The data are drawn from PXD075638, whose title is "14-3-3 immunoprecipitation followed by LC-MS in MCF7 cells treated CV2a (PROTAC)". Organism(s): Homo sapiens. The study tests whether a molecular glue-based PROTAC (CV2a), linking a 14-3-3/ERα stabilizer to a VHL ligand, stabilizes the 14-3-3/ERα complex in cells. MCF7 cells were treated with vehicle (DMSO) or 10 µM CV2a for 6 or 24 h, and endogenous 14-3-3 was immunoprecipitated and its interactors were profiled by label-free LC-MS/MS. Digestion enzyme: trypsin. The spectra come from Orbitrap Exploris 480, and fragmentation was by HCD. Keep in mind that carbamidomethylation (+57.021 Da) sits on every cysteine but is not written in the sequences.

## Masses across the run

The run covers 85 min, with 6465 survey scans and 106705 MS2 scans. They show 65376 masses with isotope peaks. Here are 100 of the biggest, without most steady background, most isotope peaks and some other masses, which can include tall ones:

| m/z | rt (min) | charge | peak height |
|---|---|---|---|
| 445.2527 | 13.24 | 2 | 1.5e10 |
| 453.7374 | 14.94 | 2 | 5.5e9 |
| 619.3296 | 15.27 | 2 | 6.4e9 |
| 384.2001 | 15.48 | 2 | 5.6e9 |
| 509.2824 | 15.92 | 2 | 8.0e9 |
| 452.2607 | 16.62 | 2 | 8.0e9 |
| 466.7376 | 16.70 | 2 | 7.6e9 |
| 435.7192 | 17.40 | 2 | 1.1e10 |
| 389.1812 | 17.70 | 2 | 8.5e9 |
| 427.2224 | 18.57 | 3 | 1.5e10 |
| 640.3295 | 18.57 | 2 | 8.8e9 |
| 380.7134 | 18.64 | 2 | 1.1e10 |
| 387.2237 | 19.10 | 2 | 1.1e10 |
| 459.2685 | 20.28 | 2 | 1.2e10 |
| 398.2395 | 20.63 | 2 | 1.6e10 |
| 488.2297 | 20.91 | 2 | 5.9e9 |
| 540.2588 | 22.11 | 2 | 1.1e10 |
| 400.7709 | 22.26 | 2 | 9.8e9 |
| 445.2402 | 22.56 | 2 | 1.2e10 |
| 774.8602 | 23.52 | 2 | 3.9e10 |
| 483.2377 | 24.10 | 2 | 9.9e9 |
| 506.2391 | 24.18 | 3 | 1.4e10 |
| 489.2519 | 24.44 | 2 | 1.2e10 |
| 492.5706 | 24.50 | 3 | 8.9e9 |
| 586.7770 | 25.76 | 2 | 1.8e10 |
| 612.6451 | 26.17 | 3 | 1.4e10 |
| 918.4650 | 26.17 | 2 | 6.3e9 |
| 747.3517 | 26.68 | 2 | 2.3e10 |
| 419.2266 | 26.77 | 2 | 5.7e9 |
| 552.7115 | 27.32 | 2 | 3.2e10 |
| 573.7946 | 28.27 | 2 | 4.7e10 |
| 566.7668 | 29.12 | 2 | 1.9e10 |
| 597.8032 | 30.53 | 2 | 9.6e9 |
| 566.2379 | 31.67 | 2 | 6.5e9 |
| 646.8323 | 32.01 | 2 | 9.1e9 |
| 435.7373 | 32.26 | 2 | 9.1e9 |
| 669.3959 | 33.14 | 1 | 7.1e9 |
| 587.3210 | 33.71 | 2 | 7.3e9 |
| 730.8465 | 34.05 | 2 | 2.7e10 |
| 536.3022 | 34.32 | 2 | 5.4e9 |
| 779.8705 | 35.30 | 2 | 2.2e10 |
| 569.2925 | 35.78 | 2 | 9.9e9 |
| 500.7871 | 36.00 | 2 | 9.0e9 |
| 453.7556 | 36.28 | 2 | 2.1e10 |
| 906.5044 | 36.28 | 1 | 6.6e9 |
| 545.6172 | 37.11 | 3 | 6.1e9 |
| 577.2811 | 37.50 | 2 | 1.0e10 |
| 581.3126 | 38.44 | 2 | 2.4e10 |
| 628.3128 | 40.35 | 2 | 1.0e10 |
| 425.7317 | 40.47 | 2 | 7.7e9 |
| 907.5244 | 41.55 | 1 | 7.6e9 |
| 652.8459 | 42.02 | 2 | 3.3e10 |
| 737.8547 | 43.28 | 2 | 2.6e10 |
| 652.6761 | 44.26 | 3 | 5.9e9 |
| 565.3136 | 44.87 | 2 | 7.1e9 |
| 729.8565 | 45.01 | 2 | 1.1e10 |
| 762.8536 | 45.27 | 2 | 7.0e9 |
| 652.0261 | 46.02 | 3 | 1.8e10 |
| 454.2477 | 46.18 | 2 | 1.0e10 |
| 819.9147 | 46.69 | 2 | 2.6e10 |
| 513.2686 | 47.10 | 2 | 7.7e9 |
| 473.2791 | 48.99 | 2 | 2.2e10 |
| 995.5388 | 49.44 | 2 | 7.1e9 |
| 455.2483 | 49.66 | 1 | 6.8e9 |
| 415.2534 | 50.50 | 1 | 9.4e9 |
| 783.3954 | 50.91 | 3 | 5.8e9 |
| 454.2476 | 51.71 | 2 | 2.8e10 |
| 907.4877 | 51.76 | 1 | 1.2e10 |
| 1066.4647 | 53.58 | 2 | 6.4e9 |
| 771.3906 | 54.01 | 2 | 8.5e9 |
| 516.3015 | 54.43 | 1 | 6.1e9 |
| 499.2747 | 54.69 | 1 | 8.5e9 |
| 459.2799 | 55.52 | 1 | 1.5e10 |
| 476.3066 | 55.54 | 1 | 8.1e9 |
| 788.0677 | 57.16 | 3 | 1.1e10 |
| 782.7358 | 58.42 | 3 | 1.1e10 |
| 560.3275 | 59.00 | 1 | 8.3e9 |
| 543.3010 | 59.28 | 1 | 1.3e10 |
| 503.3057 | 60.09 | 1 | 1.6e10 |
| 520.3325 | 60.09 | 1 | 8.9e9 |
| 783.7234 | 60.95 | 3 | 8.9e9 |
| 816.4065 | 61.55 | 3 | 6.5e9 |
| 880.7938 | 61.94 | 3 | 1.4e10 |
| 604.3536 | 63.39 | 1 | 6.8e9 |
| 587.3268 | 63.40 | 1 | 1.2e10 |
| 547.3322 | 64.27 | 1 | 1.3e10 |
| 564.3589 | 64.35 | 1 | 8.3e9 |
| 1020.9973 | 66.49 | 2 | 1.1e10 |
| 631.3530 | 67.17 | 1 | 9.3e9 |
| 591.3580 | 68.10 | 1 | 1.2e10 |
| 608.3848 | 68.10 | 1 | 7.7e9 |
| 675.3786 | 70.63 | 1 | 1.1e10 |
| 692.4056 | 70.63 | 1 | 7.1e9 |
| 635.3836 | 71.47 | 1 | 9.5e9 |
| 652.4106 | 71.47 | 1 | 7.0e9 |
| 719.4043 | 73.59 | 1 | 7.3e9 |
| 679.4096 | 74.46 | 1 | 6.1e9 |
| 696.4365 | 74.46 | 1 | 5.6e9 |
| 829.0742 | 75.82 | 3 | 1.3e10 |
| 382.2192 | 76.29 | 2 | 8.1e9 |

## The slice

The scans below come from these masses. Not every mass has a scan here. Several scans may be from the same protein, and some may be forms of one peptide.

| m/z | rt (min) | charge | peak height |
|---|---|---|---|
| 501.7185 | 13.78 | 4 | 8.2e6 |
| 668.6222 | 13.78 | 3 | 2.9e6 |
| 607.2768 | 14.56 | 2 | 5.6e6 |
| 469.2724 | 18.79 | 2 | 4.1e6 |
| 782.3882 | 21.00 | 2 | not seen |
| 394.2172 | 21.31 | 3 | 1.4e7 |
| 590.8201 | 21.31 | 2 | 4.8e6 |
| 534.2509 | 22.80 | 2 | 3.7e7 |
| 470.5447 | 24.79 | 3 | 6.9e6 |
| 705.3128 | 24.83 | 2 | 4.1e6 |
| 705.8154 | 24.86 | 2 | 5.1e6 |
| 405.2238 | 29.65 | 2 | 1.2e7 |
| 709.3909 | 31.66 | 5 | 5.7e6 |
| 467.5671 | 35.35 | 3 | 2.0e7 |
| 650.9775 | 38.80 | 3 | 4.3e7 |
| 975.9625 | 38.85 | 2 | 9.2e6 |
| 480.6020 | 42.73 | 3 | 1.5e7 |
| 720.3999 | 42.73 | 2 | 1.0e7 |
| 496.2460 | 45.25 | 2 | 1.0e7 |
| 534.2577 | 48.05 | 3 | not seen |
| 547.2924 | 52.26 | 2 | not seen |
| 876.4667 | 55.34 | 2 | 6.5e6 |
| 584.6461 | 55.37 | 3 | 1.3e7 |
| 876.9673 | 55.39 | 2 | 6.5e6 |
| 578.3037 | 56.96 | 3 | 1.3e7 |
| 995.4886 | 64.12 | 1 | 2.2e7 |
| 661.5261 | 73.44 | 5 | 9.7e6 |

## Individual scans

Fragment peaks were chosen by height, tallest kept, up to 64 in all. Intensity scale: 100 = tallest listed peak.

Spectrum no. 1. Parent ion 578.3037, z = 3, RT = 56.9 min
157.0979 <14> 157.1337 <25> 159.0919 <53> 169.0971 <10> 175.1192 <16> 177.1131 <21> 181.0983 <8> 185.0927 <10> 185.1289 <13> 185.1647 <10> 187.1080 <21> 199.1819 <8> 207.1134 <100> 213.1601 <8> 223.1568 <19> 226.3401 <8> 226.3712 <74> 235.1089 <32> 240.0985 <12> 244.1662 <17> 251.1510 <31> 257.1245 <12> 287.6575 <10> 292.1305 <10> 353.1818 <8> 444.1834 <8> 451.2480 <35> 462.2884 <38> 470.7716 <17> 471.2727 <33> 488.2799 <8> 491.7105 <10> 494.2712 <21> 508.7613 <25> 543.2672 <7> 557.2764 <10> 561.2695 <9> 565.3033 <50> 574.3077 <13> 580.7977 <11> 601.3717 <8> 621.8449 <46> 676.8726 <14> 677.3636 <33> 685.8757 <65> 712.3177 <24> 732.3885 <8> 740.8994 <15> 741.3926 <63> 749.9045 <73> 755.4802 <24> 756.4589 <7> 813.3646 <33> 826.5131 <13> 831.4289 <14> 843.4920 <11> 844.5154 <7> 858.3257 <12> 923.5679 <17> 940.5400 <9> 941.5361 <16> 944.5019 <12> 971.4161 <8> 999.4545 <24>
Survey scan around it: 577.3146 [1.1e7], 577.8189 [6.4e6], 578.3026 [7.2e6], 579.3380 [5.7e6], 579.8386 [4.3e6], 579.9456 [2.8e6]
Peaks accounted for: 175.1192 y1 +R, 574.3077 y4 +ENR, 287.6575 y4^2, 451.2480 y7^2 +VLD, 508.7613 y8^2 +D, 565.3033 y9^2 +L, 621.8449 y10^2 +I, 685.8757 y11^2 +Q, 749.9045 y12^2 +Q, 831.4289 y13^2 +Y, 235.1089 b2 +AY, 557.2764 y4-NH3, 676.8726 y11-H2O^2, 677.3636 y11-NH3^2, 740.8994 y12-H2O^2, 741.3926 y12-NH3^2, 207.1134 a2, 185.1647 internal VL-CO, 213.1601 internal VL, 257.1245 internal QQ, 292.1305 internal YQ
Possible identities:
#1 AYQQILDVLDENRR: confident

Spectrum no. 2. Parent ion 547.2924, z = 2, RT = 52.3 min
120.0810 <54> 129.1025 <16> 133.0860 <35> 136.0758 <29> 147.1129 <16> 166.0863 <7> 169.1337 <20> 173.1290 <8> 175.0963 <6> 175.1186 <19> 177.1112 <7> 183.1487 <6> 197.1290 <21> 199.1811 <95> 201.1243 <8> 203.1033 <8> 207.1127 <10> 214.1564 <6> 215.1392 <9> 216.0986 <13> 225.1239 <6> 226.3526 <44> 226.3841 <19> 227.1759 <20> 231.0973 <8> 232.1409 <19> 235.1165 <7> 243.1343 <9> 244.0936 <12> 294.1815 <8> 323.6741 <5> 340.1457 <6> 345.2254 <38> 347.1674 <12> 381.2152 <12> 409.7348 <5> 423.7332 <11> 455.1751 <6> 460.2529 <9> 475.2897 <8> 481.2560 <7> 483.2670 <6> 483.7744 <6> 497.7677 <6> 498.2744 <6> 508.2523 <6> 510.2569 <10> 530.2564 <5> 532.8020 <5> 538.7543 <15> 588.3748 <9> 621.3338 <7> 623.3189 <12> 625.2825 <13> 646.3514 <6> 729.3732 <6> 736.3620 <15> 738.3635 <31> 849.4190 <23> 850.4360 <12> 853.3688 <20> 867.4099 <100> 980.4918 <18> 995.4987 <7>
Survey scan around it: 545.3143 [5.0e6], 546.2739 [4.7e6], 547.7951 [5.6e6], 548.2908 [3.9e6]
Peaks accounted for: 147.1129 y1 +K, 294.1815 y2 +F, 381.2152 y3 +S, 510.2569 y4 +E, 625.2825 y5 +D, 738.3635 y6 +L, 867.4099 y7 +E, 980.4918 y8 +I, 227.1759 b2 +LI, 129.1025 y1-H2O, 199.1811 a2, 120.0810 imm. F
Possible identities:
#1 LIELDESFK: confident

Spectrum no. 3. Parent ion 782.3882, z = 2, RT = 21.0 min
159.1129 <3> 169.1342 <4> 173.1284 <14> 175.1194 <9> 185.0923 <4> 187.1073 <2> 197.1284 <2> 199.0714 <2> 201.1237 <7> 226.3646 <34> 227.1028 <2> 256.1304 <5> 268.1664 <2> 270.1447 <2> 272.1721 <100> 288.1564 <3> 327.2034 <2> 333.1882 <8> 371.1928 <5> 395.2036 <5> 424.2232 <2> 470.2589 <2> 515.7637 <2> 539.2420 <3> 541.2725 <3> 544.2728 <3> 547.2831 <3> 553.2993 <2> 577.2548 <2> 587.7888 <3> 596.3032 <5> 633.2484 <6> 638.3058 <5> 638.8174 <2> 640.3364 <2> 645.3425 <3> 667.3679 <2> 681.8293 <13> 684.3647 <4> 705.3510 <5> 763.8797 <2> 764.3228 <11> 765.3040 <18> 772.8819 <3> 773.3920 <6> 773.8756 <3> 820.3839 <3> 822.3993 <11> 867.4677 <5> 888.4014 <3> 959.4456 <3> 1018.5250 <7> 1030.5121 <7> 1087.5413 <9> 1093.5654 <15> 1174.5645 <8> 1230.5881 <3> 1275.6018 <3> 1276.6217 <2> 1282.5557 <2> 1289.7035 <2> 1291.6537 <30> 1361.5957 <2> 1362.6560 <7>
Peaks accounted for: 175.1194 y1 +R, 333.1882 y3 +TG, 577.2548 y5 +ED, 705.3510 y6 +K, 820.3839 y7 +D, 1030.5121 y9 +PL, 515.7637 y9^2, 1087.5413 y10 +G, 544.2728 y10^2, 1174.5645 y11 +S, 587.7888 y11^2, 1275.6018 y12 +T, 638.3058 y12^2, 1362.6560 y13 +S, 681.8293 y13^2, 201.1237 b2 +SI, 288.1564 b3 +S, 1230.5881 b12, 270.1447 b3-H2O, 371.1928 b4-H2O, 173.1284 a2, 772.8819 parent-H2O^2, 268.1664 internal GPL
Possible identities:
#1 SISTSGPLDKEDTGR as its M+1 isotope: confident

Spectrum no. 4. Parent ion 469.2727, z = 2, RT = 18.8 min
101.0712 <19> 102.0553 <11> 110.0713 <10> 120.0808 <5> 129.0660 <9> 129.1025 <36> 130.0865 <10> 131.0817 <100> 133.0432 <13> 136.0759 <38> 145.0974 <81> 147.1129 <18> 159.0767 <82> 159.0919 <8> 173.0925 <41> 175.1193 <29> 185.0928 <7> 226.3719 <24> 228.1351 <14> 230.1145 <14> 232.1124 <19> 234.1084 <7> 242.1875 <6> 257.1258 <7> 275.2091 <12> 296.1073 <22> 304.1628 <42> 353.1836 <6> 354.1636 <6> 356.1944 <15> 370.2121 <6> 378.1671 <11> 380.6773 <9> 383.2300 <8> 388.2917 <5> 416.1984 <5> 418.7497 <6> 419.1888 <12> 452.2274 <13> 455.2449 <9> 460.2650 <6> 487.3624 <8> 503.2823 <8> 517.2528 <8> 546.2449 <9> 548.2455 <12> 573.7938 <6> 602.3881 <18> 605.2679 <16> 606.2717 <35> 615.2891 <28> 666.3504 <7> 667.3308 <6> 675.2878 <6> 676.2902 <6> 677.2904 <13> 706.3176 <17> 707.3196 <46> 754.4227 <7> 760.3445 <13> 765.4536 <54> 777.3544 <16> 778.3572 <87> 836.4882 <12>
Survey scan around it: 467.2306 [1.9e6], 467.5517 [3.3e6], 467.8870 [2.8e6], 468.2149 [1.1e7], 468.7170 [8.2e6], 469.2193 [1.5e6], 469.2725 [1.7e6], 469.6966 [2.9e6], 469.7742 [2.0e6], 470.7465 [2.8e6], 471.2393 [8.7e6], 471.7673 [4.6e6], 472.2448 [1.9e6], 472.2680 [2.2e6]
Peaks accounted for: 147.1129 y1 +K, 275.2091 y2 +K, 388.2917 y3 +L, 487.3624 y4 +V, 602.3881 y5 +D, 765.4536 y6 +Y, 383.2300 y6^2, 836.4882 y7 +A, 418.7497 y7^2, 173.0925 b2 +TA, 129.1025 y1-H2O, 130.0865 y1-NH3, 145.0974 a2, 460.2650 parent-H2O^2, 378.1671 internal YDV, 136.0759 imm. Y
Possible identities:
#1 TAYDVLKK: confident
Probably mixed in: SAATWDER, charge 2, m/z 468.22; its peaks: 159.0767 b2, 175.1193 y1, 230.1145 b3, 304.1628 y2, 419.1888 y3, 605.2679 y4, 706.3176 y5, 777.3544 y6

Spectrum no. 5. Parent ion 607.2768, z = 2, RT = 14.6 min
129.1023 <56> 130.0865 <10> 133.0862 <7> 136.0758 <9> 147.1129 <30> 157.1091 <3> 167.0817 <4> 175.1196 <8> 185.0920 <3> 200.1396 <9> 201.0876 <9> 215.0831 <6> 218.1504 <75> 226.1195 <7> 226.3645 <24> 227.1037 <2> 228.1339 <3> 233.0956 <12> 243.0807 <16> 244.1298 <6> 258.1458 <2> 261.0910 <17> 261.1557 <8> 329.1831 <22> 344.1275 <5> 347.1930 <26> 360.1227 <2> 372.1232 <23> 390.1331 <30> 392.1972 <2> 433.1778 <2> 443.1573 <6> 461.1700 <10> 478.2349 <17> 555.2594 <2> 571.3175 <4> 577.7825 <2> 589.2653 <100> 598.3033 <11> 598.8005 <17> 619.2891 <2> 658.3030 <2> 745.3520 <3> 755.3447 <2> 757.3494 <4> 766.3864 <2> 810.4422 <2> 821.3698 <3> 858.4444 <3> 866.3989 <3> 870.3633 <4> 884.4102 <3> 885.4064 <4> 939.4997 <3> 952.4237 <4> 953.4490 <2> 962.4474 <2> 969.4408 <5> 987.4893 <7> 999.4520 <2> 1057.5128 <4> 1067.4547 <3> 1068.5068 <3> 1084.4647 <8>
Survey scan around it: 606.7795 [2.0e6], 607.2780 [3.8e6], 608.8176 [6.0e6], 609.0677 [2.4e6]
Peaks accounted for: 147.1129 y1 +K, 258.1458 b2 +KE, 329.1831 b3 +A, 1067.4547 b9, 129.1023 y1-H2O, 130.0865 y1-NH3, 136.0758 imm. Y
Possible identities:
#1 KEAEEEYGMK: possible
Probably mixed in: KDVDEAYMNK, charge 2, m/z 606.78; its peaks: 244.1298 b2, 261.1557 y2, 392.1972 y3, 555.2594 y4, 658.3030 b6, 755.3447 y6, 821.3698 b7, 870.3633 y7, 969.4408 y8, 1084.4647 y9

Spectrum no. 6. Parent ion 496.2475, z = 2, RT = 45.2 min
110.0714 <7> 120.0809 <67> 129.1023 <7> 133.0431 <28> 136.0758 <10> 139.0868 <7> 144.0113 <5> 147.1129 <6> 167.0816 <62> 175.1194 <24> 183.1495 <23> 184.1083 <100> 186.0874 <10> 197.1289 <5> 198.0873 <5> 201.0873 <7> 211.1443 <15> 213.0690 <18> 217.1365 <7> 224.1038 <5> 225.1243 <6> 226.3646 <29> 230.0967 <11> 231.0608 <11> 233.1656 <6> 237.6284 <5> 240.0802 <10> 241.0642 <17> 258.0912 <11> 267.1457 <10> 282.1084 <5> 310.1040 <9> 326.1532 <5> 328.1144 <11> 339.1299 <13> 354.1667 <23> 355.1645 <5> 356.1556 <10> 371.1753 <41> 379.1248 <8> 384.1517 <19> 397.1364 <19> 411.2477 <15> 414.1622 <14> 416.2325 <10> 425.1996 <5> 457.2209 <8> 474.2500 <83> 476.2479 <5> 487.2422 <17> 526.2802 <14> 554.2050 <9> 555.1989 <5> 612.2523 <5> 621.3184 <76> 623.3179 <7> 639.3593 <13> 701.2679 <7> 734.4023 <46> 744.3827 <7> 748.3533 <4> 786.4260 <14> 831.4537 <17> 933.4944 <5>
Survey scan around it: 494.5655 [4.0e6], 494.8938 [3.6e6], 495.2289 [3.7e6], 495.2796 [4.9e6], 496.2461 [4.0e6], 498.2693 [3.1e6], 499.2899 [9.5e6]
Peaks accounted for: 175.1194 y1 +R, 474.2500 y4 +PMA, 237.6284 y4^2, 621.3184 y5 +F, 734.4023 y6 +I, 831.4537 y7 +P, 416.2325 y7^2, 258.0912 b2 +CP, 371.1753 b3 +I, 457.2209 y4-NH3, 240.0802 b2-H2O, 133.0431 a1, 230.0967 a2, 487.2422 parent-H2O^2, 183.1495 internal PI-CO, 211.1443 internal PI, 120.0809 imm. F
Possible identities:
#1 CPIFPMAR: confident

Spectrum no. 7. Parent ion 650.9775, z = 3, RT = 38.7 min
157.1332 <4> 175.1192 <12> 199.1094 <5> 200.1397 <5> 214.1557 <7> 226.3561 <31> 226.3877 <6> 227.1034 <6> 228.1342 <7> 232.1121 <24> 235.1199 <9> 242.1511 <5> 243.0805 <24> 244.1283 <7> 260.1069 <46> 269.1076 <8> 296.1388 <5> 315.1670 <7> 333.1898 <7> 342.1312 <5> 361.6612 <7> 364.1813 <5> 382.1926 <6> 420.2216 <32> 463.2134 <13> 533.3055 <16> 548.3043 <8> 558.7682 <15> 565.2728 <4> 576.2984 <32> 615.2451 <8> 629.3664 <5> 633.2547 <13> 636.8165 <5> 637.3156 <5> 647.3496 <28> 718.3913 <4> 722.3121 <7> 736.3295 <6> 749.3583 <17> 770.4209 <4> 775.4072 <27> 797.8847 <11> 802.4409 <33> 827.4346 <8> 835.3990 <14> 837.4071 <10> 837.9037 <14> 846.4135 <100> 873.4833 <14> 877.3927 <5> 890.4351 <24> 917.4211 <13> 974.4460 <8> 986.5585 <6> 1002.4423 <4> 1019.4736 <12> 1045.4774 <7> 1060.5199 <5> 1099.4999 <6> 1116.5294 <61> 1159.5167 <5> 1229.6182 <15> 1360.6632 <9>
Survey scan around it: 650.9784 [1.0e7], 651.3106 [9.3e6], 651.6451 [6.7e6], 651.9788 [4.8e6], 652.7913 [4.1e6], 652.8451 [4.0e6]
Peaks accounted for: 175.1192 y1 +R, 333.1898 y3 +SA, 420.2216 y4 +S, 533.3055 y5 +L, 647.3496 y6 +N, 718.3913 y7 +A, 775.4072 y8 +G, 890.4351 y9 +D, 1019.4736 y10 +E, 1116.5294 y11 +P, 558.7682 y11^2, 1229.6182 y12 +L, 1360.6632 y13 +M, 749.3583 y14^2 +H, 797.8847 y15^2 +P, 846.4135 y16^2 +P, 260.1069 b2 +VC, 296.1388 b5^2 +PPH, 722.3121 b6 +M, 361.6612 b6^2, 835.3990 b7 +L, 1002.4423 y10-NH3, 1099.4999 y11-NH3, 837.4071 y16-H2O^2, 837.9037 y16-NH3^2, 917.4211 y17-H2O^2, 232.1121 a2, 199.1094 internal PE-CO, 200.1397 internal NL-CO, 227.1034 internal PE, 228.1342 internal NL, 235.1199 internal PH, 269.1076 internal HM, 342.1312 internal PED, 382.1926 internal HML, 463.2134 internal PPHM, 576.2984 internal PPHML
Possible identities:
#1 VCPPHMLPEDGANLSSAR: confident
Probably mixed in: TAAALAPASLTSAR, charge 2, m/z 650.86; its peaks: 244.1283 b3, 315.1670 b4, 802.4409 y8, 873.4833 y9, 986.5585 y10

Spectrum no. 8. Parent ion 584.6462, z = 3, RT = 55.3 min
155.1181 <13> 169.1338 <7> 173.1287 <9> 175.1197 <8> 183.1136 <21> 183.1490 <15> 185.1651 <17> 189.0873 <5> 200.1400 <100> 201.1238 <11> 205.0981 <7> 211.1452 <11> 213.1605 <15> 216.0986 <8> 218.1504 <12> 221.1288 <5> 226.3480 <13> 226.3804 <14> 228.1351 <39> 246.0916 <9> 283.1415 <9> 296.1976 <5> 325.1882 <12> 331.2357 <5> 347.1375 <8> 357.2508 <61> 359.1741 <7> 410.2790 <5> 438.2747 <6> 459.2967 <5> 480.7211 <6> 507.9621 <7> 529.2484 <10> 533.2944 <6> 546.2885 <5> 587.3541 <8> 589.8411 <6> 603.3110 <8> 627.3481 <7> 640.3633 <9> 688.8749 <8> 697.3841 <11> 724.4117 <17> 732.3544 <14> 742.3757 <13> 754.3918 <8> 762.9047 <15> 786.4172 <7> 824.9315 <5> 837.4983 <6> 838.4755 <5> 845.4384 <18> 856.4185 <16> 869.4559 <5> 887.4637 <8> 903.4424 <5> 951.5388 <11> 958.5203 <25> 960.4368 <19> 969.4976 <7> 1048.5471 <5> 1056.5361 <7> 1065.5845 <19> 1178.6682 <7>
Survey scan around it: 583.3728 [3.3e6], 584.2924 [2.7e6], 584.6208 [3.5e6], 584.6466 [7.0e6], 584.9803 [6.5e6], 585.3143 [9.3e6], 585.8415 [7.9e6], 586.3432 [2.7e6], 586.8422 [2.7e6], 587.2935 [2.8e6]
Peaks accounted for: 218.1504 y2 +AK, 331.2357 y3 +L, 459.2967 y4 +Q, 587.3541 y5 +Q, 724.4117 y6 +H, 837.4983 y7 +L, 951.5388 y8 +N, 1065.5845 y9 +N, 533.2944 y9^2, 1178.6682 y10 +L, 589.8411 y10^2, 640.3633 y11^2 +T, 697.3841 y12^2 +N, 762.9047 y13^2 +M, 228.1351 b2 +NL, 359.1741 b3 +M, 201.1238 y2-NH3, 688.8749 y12-NH3^2, 754.3918 y13-NH3^2, 200.1400 a2, 347.1375 internal MNT
Possible identities:
#1 NLMNTLNNLHQQLAK: confident

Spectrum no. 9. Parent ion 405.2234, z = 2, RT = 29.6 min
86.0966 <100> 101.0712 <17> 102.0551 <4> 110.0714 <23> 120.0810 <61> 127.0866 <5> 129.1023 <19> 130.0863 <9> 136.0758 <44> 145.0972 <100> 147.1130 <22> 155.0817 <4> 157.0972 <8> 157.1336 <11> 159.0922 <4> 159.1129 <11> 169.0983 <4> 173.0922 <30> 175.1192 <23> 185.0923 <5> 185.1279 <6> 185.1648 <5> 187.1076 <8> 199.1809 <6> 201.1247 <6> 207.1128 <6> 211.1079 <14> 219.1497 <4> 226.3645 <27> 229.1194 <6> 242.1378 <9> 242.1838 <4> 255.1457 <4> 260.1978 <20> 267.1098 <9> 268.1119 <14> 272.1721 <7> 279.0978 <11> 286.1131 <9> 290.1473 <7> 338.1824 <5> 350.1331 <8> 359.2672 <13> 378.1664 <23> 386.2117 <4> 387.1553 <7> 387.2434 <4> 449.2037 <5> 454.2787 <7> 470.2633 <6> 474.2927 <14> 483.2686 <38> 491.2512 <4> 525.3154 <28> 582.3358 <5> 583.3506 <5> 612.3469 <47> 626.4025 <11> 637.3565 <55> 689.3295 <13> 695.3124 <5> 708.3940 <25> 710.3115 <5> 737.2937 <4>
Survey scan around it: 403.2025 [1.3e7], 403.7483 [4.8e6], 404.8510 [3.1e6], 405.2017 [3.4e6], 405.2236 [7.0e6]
Against scan 4, this peptide measures about 128.10 Da lighter. The peaks in common include scan 4's b2 and y1. Shifted by that mass: scan 4's y3 to 260.1978 (y2 here), y4 to 359.2672 (y3 here), y5 to 474.2927 (y4 here), y6 to 637.3565 (y5 here), y7 to 708.3940 (y6 here).
Peaks accounted for: 147.1130 y1 +K, 260.1978 y2 +L, 359.2672 y3 +V, 474.2927 y4 +D, 637.3565 y5 +Y, 708.3940 y6 +A, 173.0922 b2 +TA, 129.1023 y1-H2O, 130.0863 y1-NH3, 155.0817 b2-H2O, 145.0972 a2, 279.0978 internal YD, 350.1331 internal AYD, 378.1664 internal YDV, 449.2037 internal AYDV, 491.2512 internal YDVL, 86.0966 imm. L/I, 136.0758 imm. Y
Possible identities:
#1 TAYDVLK: confident

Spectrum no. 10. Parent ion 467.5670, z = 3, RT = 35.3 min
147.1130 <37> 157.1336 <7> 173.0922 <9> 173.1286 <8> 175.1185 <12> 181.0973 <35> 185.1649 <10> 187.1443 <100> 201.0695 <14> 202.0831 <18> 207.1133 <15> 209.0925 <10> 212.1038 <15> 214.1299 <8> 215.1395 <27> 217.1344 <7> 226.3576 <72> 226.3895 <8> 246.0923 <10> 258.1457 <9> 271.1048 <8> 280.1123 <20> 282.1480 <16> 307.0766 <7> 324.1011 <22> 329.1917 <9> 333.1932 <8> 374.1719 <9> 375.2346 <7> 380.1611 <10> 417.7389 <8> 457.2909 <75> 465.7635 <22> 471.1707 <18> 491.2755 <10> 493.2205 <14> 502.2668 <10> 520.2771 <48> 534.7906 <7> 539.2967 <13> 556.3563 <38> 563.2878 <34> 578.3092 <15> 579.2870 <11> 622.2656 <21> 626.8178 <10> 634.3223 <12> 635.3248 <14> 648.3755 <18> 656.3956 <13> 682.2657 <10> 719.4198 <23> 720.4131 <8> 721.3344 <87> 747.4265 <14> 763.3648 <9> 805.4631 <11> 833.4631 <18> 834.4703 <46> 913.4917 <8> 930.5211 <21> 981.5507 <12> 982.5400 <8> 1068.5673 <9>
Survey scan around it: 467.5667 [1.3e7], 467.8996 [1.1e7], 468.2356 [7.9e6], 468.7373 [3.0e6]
Peaks accounted for: 147.1130 y1 +K, 520.2771 y4 +PFE, 648.3755 y5 +K, 747.4265 y6 +V, 834.4703 y7 +S, 417.7389 y7^2, 981.5507 y8 +F, 491.2755 y8^2, 1068.5673 y9 +S, 534.7906 y9^2, 578.3092 y10^2 +S, 635.3248 y11^2 +N, 246.0923 b2 +MN, 258.1457 y2-H2O, 502.2668 y4-H2O, 626.8178 y11-NH3^2, 374.1719 internal PFE
Possible identities:
#1 MNSSFSVKPFEK: confident

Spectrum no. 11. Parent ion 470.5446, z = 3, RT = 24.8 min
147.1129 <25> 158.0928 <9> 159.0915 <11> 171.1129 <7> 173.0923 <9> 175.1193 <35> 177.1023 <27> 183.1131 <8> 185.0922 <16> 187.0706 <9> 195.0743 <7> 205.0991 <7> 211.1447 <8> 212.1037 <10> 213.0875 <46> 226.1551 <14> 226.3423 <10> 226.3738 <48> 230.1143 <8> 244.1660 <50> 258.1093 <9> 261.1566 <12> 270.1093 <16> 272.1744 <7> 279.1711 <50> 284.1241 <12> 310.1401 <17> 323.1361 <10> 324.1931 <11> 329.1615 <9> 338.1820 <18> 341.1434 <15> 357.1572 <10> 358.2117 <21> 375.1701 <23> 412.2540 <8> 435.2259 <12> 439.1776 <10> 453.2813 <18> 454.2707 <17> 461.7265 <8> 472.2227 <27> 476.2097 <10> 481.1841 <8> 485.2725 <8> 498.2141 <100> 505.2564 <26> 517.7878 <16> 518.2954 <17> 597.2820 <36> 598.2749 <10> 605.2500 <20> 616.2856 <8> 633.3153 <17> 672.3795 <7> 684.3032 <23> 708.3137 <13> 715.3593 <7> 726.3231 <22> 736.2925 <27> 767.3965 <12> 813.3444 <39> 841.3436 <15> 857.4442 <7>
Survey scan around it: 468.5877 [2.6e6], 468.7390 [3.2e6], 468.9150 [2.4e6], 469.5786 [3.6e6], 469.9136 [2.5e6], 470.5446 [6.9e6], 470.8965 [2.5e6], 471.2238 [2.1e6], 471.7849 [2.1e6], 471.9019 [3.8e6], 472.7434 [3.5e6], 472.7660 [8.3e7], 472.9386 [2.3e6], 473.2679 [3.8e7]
Peaks accounted for: 175.1193 y1 +R, 338.1820 y2 +Y, 498.2141 y3 +C, 597.2820 y4 +V, 726.3231 y5 +E, 841.3436 y6 +D, 375.1701 b3 +KMD, 472.2227 b4 +P, 684.3032 b6 +PD, 813.3444 b7 +E, 158.0928 y1-NH3, 481.1841 y3-NH3, 708.3137 y5-H2O, 357.1572 b3-H2O, 310.1401 internal DPP
Possible identities:
#1 KMDPPDEVCYR: confident

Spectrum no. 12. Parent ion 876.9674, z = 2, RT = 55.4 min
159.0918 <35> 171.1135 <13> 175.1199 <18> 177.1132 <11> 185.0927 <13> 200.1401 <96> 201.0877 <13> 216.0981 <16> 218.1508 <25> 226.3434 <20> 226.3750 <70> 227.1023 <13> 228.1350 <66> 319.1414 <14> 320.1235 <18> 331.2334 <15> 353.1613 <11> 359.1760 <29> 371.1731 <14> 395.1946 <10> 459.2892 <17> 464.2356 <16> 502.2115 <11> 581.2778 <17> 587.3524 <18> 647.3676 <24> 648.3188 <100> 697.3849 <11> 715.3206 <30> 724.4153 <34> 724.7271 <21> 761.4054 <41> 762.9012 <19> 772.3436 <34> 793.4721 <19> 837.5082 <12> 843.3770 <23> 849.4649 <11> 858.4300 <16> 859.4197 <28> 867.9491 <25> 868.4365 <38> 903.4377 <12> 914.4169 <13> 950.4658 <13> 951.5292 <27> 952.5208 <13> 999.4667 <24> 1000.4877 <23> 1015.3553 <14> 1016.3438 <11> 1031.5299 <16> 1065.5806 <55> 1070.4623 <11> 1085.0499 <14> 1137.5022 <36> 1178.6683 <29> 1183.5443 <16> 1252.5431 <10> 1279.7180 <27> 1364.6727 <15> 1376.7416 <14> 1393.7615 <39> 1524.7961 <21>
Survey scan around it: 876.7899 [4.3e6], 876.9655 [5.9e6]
Peaks accounted for: 218.1508 y2 +AK, 331.2334 y3 +L, 459.2892 y4 +Q, 587.3524 y5 +Q, 724.4153 y6 +H, 837.5082 y7 +L, 951.5292 y8 +N, 1065.5806 y9 +N, 1178.6683 y10 +L, 1279.7180 y11 +T, 1393.7615 y12 +N, 697.3849 y12^2, 1524.7961 y13 +M, 762.9012 y13^2, 228.1350 b2 +NL, 359.1760 b3 +M, 1376.7416 y12-NH3, 200.1401 a2, 867.9491 parent-NH3^2
Possible identities:
#1 NLMNTLNNLHQQLAK as its M+1 isotope: confident

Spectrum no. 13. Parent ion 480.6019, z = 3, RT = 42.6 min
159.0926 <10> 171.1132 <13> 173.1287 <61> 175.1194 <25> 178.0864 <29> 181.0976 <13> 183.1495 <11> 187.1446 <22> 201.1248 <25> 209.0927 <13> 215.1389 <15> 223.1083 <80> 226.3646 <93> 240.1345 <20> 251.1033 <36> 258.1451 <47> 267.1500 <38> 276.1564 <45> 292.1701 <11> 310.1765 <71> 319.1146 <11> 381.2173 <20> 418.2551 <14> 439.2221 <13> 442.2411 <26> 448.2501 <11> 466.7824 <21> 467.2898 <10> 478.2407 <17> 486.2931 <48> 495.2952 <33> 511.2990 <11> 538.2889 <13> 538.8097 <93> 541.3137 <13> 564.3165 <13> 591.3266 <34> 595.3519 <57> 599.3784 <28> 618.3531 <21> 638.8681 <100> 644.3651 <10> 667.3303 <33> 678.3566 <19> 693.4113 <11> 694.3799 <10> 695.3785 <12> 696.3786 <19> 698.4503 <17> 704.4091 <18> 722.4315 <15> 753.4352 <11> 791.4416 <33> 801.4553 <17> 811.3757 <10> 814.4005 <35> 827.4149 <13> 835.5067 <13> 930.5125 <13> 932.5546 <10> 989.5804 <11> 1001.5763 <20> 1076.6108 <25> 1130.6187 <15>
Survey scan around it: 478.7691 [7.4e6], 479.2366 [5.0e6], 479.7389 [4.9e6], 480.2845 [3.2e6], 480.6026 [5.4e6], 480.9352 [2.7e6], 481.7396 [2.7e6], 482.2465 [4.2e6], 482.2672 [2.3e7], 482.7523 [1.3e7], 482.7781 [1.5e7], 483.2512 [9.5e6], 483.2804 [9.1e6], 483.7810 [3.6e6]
Peaks accounted for: 276.1564 y2 +EK, 486.2931 y4 +PI, 599.3784 y5 +L, 698.4503 y6 +V, 835.5067 y7 +H, 418.2551 y7^2, 932.5546 y8 +P, 466.7824 y8^2, 989.5804 y9 +G, 495.2952 y9^2, 1076.6108 y10 +S, 538.8097 y10^2, 595.3519 y11^2 +I, 638.8681 y12^2 +S, 251.1033 b2 +YS, 258.1451 y2-H2O, 223.1083 a2, 173.1287 internal SI-CO, 201.1248 internal SI
Possible identities:
#1 YSISGPHVLPIEK: confident

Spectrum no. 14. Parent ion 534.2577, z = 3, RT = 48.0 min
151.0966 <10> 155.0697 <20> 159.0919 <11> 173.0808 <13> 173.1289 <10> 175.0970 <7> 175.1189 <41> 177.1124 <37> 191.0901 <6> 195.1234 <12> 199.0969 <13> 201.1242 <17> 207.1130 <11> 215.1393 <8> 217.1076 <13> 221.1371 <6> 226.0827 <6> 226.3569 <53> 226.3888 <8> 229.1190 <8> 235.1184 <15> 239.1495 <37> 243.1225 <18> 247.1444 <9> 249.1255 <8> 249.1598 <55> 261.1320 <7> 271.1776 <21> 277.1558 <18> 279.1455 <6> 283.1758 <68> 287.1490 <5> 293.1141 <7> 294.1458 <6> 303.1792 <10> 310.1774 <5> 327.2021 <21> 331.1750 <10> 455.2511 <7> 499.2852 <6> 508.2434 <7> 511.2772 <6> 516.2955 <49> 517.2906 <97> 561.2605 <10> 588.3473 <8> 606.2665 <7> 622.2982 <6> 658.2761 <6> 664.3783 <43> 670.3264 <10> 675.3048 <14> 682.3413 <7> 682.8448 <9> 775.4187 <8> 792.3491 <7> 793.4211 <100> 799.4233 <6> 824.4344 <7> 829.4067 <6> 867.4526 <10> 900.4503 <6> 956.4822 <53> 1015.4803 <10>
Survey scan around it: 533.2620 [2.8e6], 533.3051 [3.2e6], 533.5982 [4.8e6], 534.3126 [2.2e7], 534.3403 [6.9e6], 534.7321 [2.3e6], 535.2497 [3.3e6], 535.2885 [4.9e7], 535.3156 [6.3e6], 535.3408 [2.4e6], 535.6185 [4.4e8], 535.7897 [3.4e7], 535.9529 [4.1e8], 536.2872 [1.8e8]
Peaks accounted for: 310.1774 y2 +YK, 682.3413 y5 +DKE, 829.4067 y6 +F, 900.4503 y7 +A, 1015.4803 y8 +D, 508.2434 y8^2, 622.2982 y10^2 +DI, 670.3264 y11-NH3^2, 226.0827 b2-H2O
Possible identities:
#1 ENIDIDAFDKEYK as its M+1 isotope: probable

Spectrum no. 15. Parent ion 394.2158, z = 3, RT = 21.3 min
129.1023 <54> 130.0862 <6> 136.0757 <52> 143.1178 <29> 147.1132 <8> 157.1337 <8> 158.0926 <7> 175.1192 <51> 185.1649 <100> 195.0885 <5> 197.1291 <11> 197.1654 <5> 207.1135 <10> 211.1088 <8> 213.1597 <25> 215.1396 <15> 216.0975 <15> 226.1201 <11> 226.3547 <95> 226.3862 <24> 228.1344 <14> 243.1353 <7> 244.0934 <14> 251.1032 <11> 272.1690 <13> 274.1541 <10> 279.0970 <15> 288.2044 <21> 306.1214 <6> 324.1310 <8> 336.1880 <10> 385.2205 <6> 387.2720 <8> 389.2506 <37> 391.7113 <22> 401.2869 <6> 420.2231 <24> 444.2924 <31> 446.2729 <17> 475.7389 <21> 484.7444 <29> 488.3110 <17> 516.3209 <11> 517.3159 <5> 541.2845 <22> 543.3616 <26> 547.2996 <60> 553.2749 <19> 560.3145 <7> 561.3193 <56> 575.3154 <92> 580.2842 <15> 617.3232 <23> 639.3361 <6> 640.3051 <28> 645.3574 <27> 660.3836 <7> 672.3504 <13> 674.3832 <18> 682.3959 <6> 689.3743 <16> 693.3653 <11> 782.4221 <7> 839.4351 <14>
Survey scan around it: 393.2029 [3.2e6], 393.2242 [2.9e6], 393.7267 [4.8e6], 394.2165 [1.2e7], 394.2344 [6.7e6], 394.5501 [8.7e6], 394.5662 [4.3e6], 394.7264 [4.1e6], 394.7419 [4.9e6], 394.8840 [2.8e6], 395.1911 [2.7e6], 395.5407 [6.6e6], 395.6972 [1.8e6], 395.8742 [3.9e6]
Peaks accounted for: 175.1192 y1 +R, 387.2720 y3 +LV, 516.3209 y4 +E, 645.3574 y5 +E, 782.4221 y6 +H, 391.7113 y6^2, 839.4351 y7 +G, 420.2231 y7^2, 484.7444 y8^2 +E, 541.2845 y9^2 +L, 213.1597 b2 +VL, 158.0926 y1-NH3, 475.7389 y8-H2O^2, 185.1649 a2, 306.1214 internal EGH-H2O, 324.1310 internal EGH
Possible identities:
#1 VLEGHEELVR: confident

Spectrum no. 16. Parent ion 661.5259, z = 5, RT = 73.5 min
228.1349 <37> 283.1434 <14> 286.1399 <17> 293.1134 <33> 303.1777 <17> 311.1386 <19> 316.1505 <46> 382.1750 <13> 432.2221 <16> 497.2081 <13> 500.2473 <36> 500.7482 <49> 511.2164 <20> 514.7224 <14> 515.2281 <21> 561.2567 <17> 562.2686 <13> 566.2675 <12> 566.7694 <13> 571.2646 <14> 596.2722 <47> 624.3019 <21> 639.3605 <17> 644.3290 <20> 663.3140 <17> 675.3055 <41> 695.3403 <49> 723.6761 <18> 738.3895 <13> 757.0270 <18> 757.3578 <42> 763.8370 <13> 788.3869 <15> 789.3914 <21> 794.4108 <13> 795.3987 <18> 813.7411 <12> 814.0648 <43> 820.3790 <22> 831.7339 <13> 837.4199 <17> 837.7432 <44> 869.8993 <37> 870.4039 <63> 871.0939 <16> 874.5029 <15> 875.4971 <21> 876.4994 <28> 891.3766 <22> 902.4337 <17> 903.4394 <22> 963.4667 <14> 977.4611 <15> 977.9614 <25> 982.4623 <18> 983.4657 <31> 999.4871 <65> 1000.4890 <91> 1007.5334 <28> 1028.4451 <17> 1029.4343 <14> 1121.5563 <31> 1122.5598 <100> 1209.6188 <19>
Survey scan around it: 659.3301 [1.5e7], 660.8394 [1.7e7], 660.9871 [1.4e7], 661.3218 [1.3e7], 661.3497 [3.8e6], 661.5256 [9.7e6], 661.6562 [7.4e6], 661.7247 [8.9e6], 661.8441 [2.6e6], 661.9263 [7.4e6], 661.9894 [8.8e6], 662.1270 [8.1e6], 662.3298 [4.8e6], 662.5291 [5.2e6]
Peaks accounted for: 891.3766 y7, 1028.4451 y8 +H, 514.7224 y8^2, 571.2646 y9^2 +I, 869.8993 y14^2, 977.4611 y16^2 +SK, 757.0270 y19^3 +TDV, 903.4394 y24^3, 286.1399 b3 +VAD, 596.2722 b5 +YF, 695.3403 b6 +V, 794.4108 b7 +V, 757.3578 y19^3 13C, 870.4039 y14^2 13C, 977.9614 y16^2 13C
Possible identities:
#1 VADYFVVAGLTDVSKPLEEEIHFNDACHK: probable

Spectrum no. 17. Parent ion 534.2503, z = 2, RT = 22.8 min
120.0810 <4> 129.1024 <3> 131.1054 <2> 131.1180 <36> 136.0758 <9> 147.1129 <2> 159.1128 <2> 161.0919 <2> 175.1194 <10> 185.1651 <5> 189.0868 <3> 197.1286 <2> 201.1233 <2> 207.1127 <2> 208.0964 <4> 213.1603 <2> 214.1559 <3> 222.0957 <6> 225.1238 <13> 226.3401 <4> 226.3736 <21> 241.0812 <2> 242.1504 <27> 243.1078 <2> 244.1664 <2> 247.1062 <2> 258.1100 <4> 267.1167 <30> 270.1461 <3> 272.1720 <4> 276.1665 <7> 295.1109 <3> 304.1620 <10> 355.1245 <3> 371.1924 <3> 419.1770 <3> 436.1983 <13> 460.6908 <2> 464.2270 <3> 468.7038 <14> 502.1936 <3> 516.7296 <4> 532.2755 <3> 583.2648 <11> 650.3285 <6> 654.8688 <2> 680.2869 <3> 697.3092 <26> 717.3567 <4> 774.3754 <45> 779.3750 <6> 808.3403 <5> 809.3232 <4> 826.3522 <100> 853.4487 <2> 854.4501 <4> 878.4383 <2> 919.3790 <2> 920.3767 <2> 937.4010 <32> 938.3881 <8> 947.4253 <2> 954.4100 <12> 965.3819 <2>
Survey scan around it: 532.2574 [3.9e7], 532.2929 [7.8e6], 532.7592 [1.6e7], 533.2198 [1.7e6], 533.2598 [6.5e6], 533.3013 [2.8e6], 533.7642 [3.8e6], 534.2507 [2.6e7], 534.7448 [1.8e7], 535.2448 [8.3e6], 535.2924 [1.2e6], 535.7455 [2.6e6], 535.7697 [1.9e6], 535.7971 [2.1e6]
Peaks accounted for: 175.1194 y1 +R, 276.1665 y2 +T, 436.1983 y3 +C, 583.2648 y4 +F, 697.3092 y5 +N, 826.3522 y6 +E, 954.4100 y7 +Q, 242.1504 b2 +LQ, 371.1924 b3 +E, 680.2869 y5-NH3, 808.3403 y6-H2O, 809.3232 y6-NH3, 468.7038 y7-H2O^2, 225.1238 b2-NH3, 214.1559 a2, 258.1100 internal QE, 120.0810 imm. F
Possible identities:
#1 LQENFCTR: confident

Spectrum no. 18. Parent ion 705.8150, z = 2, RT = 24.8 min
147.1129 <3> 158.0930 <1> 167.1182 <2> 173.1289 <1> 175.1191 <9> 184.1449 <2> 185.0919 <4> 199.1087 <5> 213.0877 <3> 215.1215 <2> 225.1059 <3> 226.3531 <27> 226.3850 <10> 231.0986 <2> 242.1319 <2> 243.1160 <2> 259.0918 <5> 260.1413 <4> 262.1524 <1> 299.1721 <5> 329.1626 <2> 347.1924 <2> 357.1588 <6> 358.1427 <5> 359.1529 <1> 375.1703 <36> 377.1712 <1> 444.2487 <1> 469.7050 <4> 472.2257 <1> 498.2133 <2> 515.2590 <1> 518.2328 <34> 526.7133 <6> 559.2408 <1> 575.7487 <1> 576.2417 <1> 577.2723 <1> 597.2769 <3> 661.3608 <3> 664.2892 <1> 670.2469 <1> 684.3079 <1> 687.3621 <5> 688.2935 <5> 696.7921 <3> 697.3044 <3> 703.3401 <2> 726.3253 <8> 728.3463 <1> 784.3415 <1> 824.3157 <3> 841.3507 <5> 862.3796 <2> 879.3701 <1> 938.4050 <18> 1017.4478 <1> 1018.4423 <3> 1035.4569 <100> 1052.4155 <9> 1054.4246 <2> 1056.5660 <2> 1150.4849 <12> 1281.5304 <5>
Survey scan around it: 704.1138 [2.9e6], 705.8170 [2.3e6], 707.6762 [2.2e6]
Peaks accounted for: 175.1191 y1 +R, 498.2133 y3 +CY, 597.2769 y4 +V, 726.3253 y5 +E, 841.3507 y6 +D, 938.4050 y7 +P, 469.7050 y7^2, 1035.4569 y8 +P, 518.2328 y8^2, 1150.4849 y9 +D, 575.7487 y9^2, 1281.5304 y10 +M, 260.1413 b2 +KM, 375.1703 b3 +D, 472.2257 b4 +P, 684.3079 b6 +PD, 158.0930 y1-NH3, 1017.4478 y8-H2O, 242.1319 b2-H2O, 243.1160 b2-NH3, 357.1588 b3-H2O, 358.1427 b3-NH3, 185.0919 internal DP-CO, 213.0877 internal DP, 1018.4423 y8-H2O 13C
Possible identities:
#1 KMDPPDEVCYR as its M+1 isotope: confident

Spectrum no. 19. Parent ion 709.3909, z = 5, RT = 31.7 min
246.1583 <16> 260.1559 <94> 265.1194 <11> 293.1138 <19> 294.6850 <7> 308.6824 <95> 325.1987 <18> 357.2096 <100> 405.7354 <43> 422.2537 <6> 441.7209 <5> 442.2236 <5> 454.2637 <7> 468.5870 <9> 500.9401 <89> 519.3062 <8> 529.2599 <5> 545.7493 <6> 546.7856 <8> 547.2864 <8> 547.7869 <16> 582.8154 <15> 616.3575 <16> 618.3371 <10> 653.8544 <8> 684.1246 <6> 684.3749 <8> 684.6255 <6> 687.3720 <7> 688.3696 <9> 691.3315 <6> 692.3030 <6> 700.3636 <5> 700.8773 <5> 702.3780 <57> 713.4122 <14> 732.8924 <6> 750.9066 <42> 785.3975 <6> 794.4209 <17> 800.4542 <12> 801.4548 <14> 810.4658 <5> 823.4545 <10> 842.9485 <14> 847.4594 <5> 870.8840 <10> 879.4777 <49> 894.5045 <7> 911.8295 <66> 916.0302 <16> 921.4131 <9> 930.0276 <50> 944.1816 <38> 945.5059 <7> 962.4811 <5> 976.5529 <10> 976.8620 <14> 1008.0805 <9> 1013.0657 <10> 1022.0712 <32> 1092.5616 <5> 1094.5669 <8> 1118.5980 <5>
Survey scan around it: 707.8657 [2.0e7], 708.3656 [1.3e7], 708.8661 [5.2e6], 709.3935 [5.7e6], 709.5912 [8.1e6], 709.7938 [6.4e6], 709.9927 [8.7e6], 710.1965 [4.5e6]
Peaks accounted for: nothing assigned
Possible identities: none found

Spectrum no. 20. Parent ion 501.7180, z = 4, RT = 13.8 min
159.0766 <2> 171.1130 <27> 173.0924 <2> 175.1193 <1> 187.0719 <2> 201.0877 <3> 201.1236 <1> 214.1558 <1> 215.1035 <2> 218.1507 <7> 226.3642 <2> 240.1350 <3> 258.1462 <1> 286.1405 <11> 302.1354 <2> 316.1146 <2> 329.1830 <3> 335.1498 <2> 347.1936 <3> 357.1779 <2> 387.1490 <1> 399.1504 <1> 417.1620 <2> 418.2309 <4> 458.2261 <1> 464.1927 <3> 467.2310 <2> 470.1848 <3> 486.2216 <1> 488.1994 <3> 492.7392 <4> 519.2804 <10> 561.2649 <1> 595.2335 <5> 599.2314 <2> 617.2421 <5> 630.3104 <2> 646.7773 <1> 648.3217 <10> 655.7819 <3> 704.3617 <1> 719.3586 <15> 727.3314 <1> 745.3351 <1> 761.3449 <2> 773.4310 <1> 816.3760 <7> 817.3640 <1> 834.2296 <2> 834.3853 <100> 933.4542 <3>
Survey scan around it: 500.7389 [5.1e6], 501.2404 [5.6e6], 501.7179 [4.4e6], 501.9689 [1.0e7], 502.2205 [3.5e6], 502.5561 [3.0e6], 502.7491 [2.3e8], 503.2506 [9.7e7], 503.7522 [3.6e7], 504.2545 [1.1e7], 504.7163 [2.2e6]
Peaks accounted for: 175.1193 y1 +R, 335.1498 y2 +C, 464.1927 y3 +E, 595.2335 y4 +M, 655.7819 b12^2, 646.7773 b12-H2O^2
Possible identities:
#1 STHNCDRPPSTGVMECR: probable

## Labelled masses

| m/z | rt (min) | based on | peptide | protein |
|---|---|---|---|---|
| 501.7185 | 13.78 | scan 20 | STHNCDRPPSTGVMECR | DENND4A |
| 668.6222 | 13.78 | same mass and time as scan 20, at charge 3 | STHNCDRPPSTGVMECR | DENND4A |
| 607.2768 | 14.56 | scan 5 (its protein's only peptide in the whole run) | KEAEEEYGMK (only a guess) | SAMD9L, if the peptide is right (rests on one peptide) |
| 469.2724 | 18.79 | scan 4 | TAYDVLKK | DENND4A |
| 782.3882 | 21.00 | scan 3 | SISTSGPLDKEDTGR as its M+1 isotope | DENND4A |
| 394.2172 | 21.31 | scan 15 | VLEGHEELVR | FBXW11 (or a close relative) |
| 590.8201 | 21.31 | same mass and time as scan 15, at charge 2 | VLEGHEELVR | FBXW11 (or a close relative) |
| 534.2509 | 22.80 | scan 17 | LQENFCTR | DENND4A |
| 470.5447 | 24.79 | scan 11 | KMDPPDEVCYR | DENND4A |
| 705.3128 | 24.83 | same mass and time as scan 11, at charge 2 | KMDPPDEVCYR | DENND4A |
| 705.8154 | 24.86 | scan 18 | KMDPPDEVCYR as its M+1 isotope | DENND4A |
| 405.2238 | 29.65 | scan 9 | TAYDVLK | DENND4A |
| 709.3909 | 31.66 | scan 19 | no label | - |
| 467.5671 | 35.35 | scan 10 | MNSSFSVKPFEK | DENND4A |
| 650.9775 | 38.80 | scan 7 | VCPPHMLPEDGANLSSAR | MFF |
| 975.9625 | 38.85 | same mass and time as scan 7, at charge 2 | VCPPHMLPEDGANLSSAR | MFF |
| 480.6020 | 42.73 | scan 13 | YSISGPHVLPIEK | DENND4A |
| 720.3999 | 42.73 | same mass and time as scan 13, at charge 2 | YSISGPHVLPIEK | DENND4A |
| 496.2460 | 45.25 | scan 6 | CPIFPMAR | DENND4A |
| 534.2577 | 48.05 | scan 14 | ENIDIDAFDKEYK as its M+1 isotope | DENND4A |
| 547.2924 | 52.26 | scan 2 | LIELDESFK | DENND4A |
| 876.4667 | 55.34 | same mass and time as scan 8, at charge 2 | NLMNTLNNLHQQLAK | DENND4A |
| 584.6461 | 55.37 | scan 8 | NLMNTLNNLHQQLAK | DENND4A |
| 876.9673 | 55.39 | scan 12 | NLMNTLNNLHQQLAK as its M+1 isotope | DENND4A |
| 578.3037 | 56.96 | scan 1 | AYQQILDVLDENRR | MFF |
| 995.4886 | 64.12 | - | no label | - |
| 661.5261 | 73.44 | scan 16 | VADYFVVAGLTDVSKPLEEEIHFNDACHK | DENND4A |

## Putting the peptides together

- Scans 1 and 7: 2 peptides of Mitochondrial fission factor (MFF, Q9GZY8). These scans cover residues 208-225 and 238-251 of its 342 residues.
- Scans 2, 3, 4, 6, 8, 9, 10, 11, 12, 13, 14, 16, 17, 18 and 20: 13 peptides of C-myc promoter-binding protein (DENND4A, Q7Z401). These scans cover residues 9-37, 335-347, 515-529, 662-670, 792-799, 804-814, 1149-1160, 1556-1563, 1579-1601, 1814-1826 and 1839-1855 of its 1863 residues.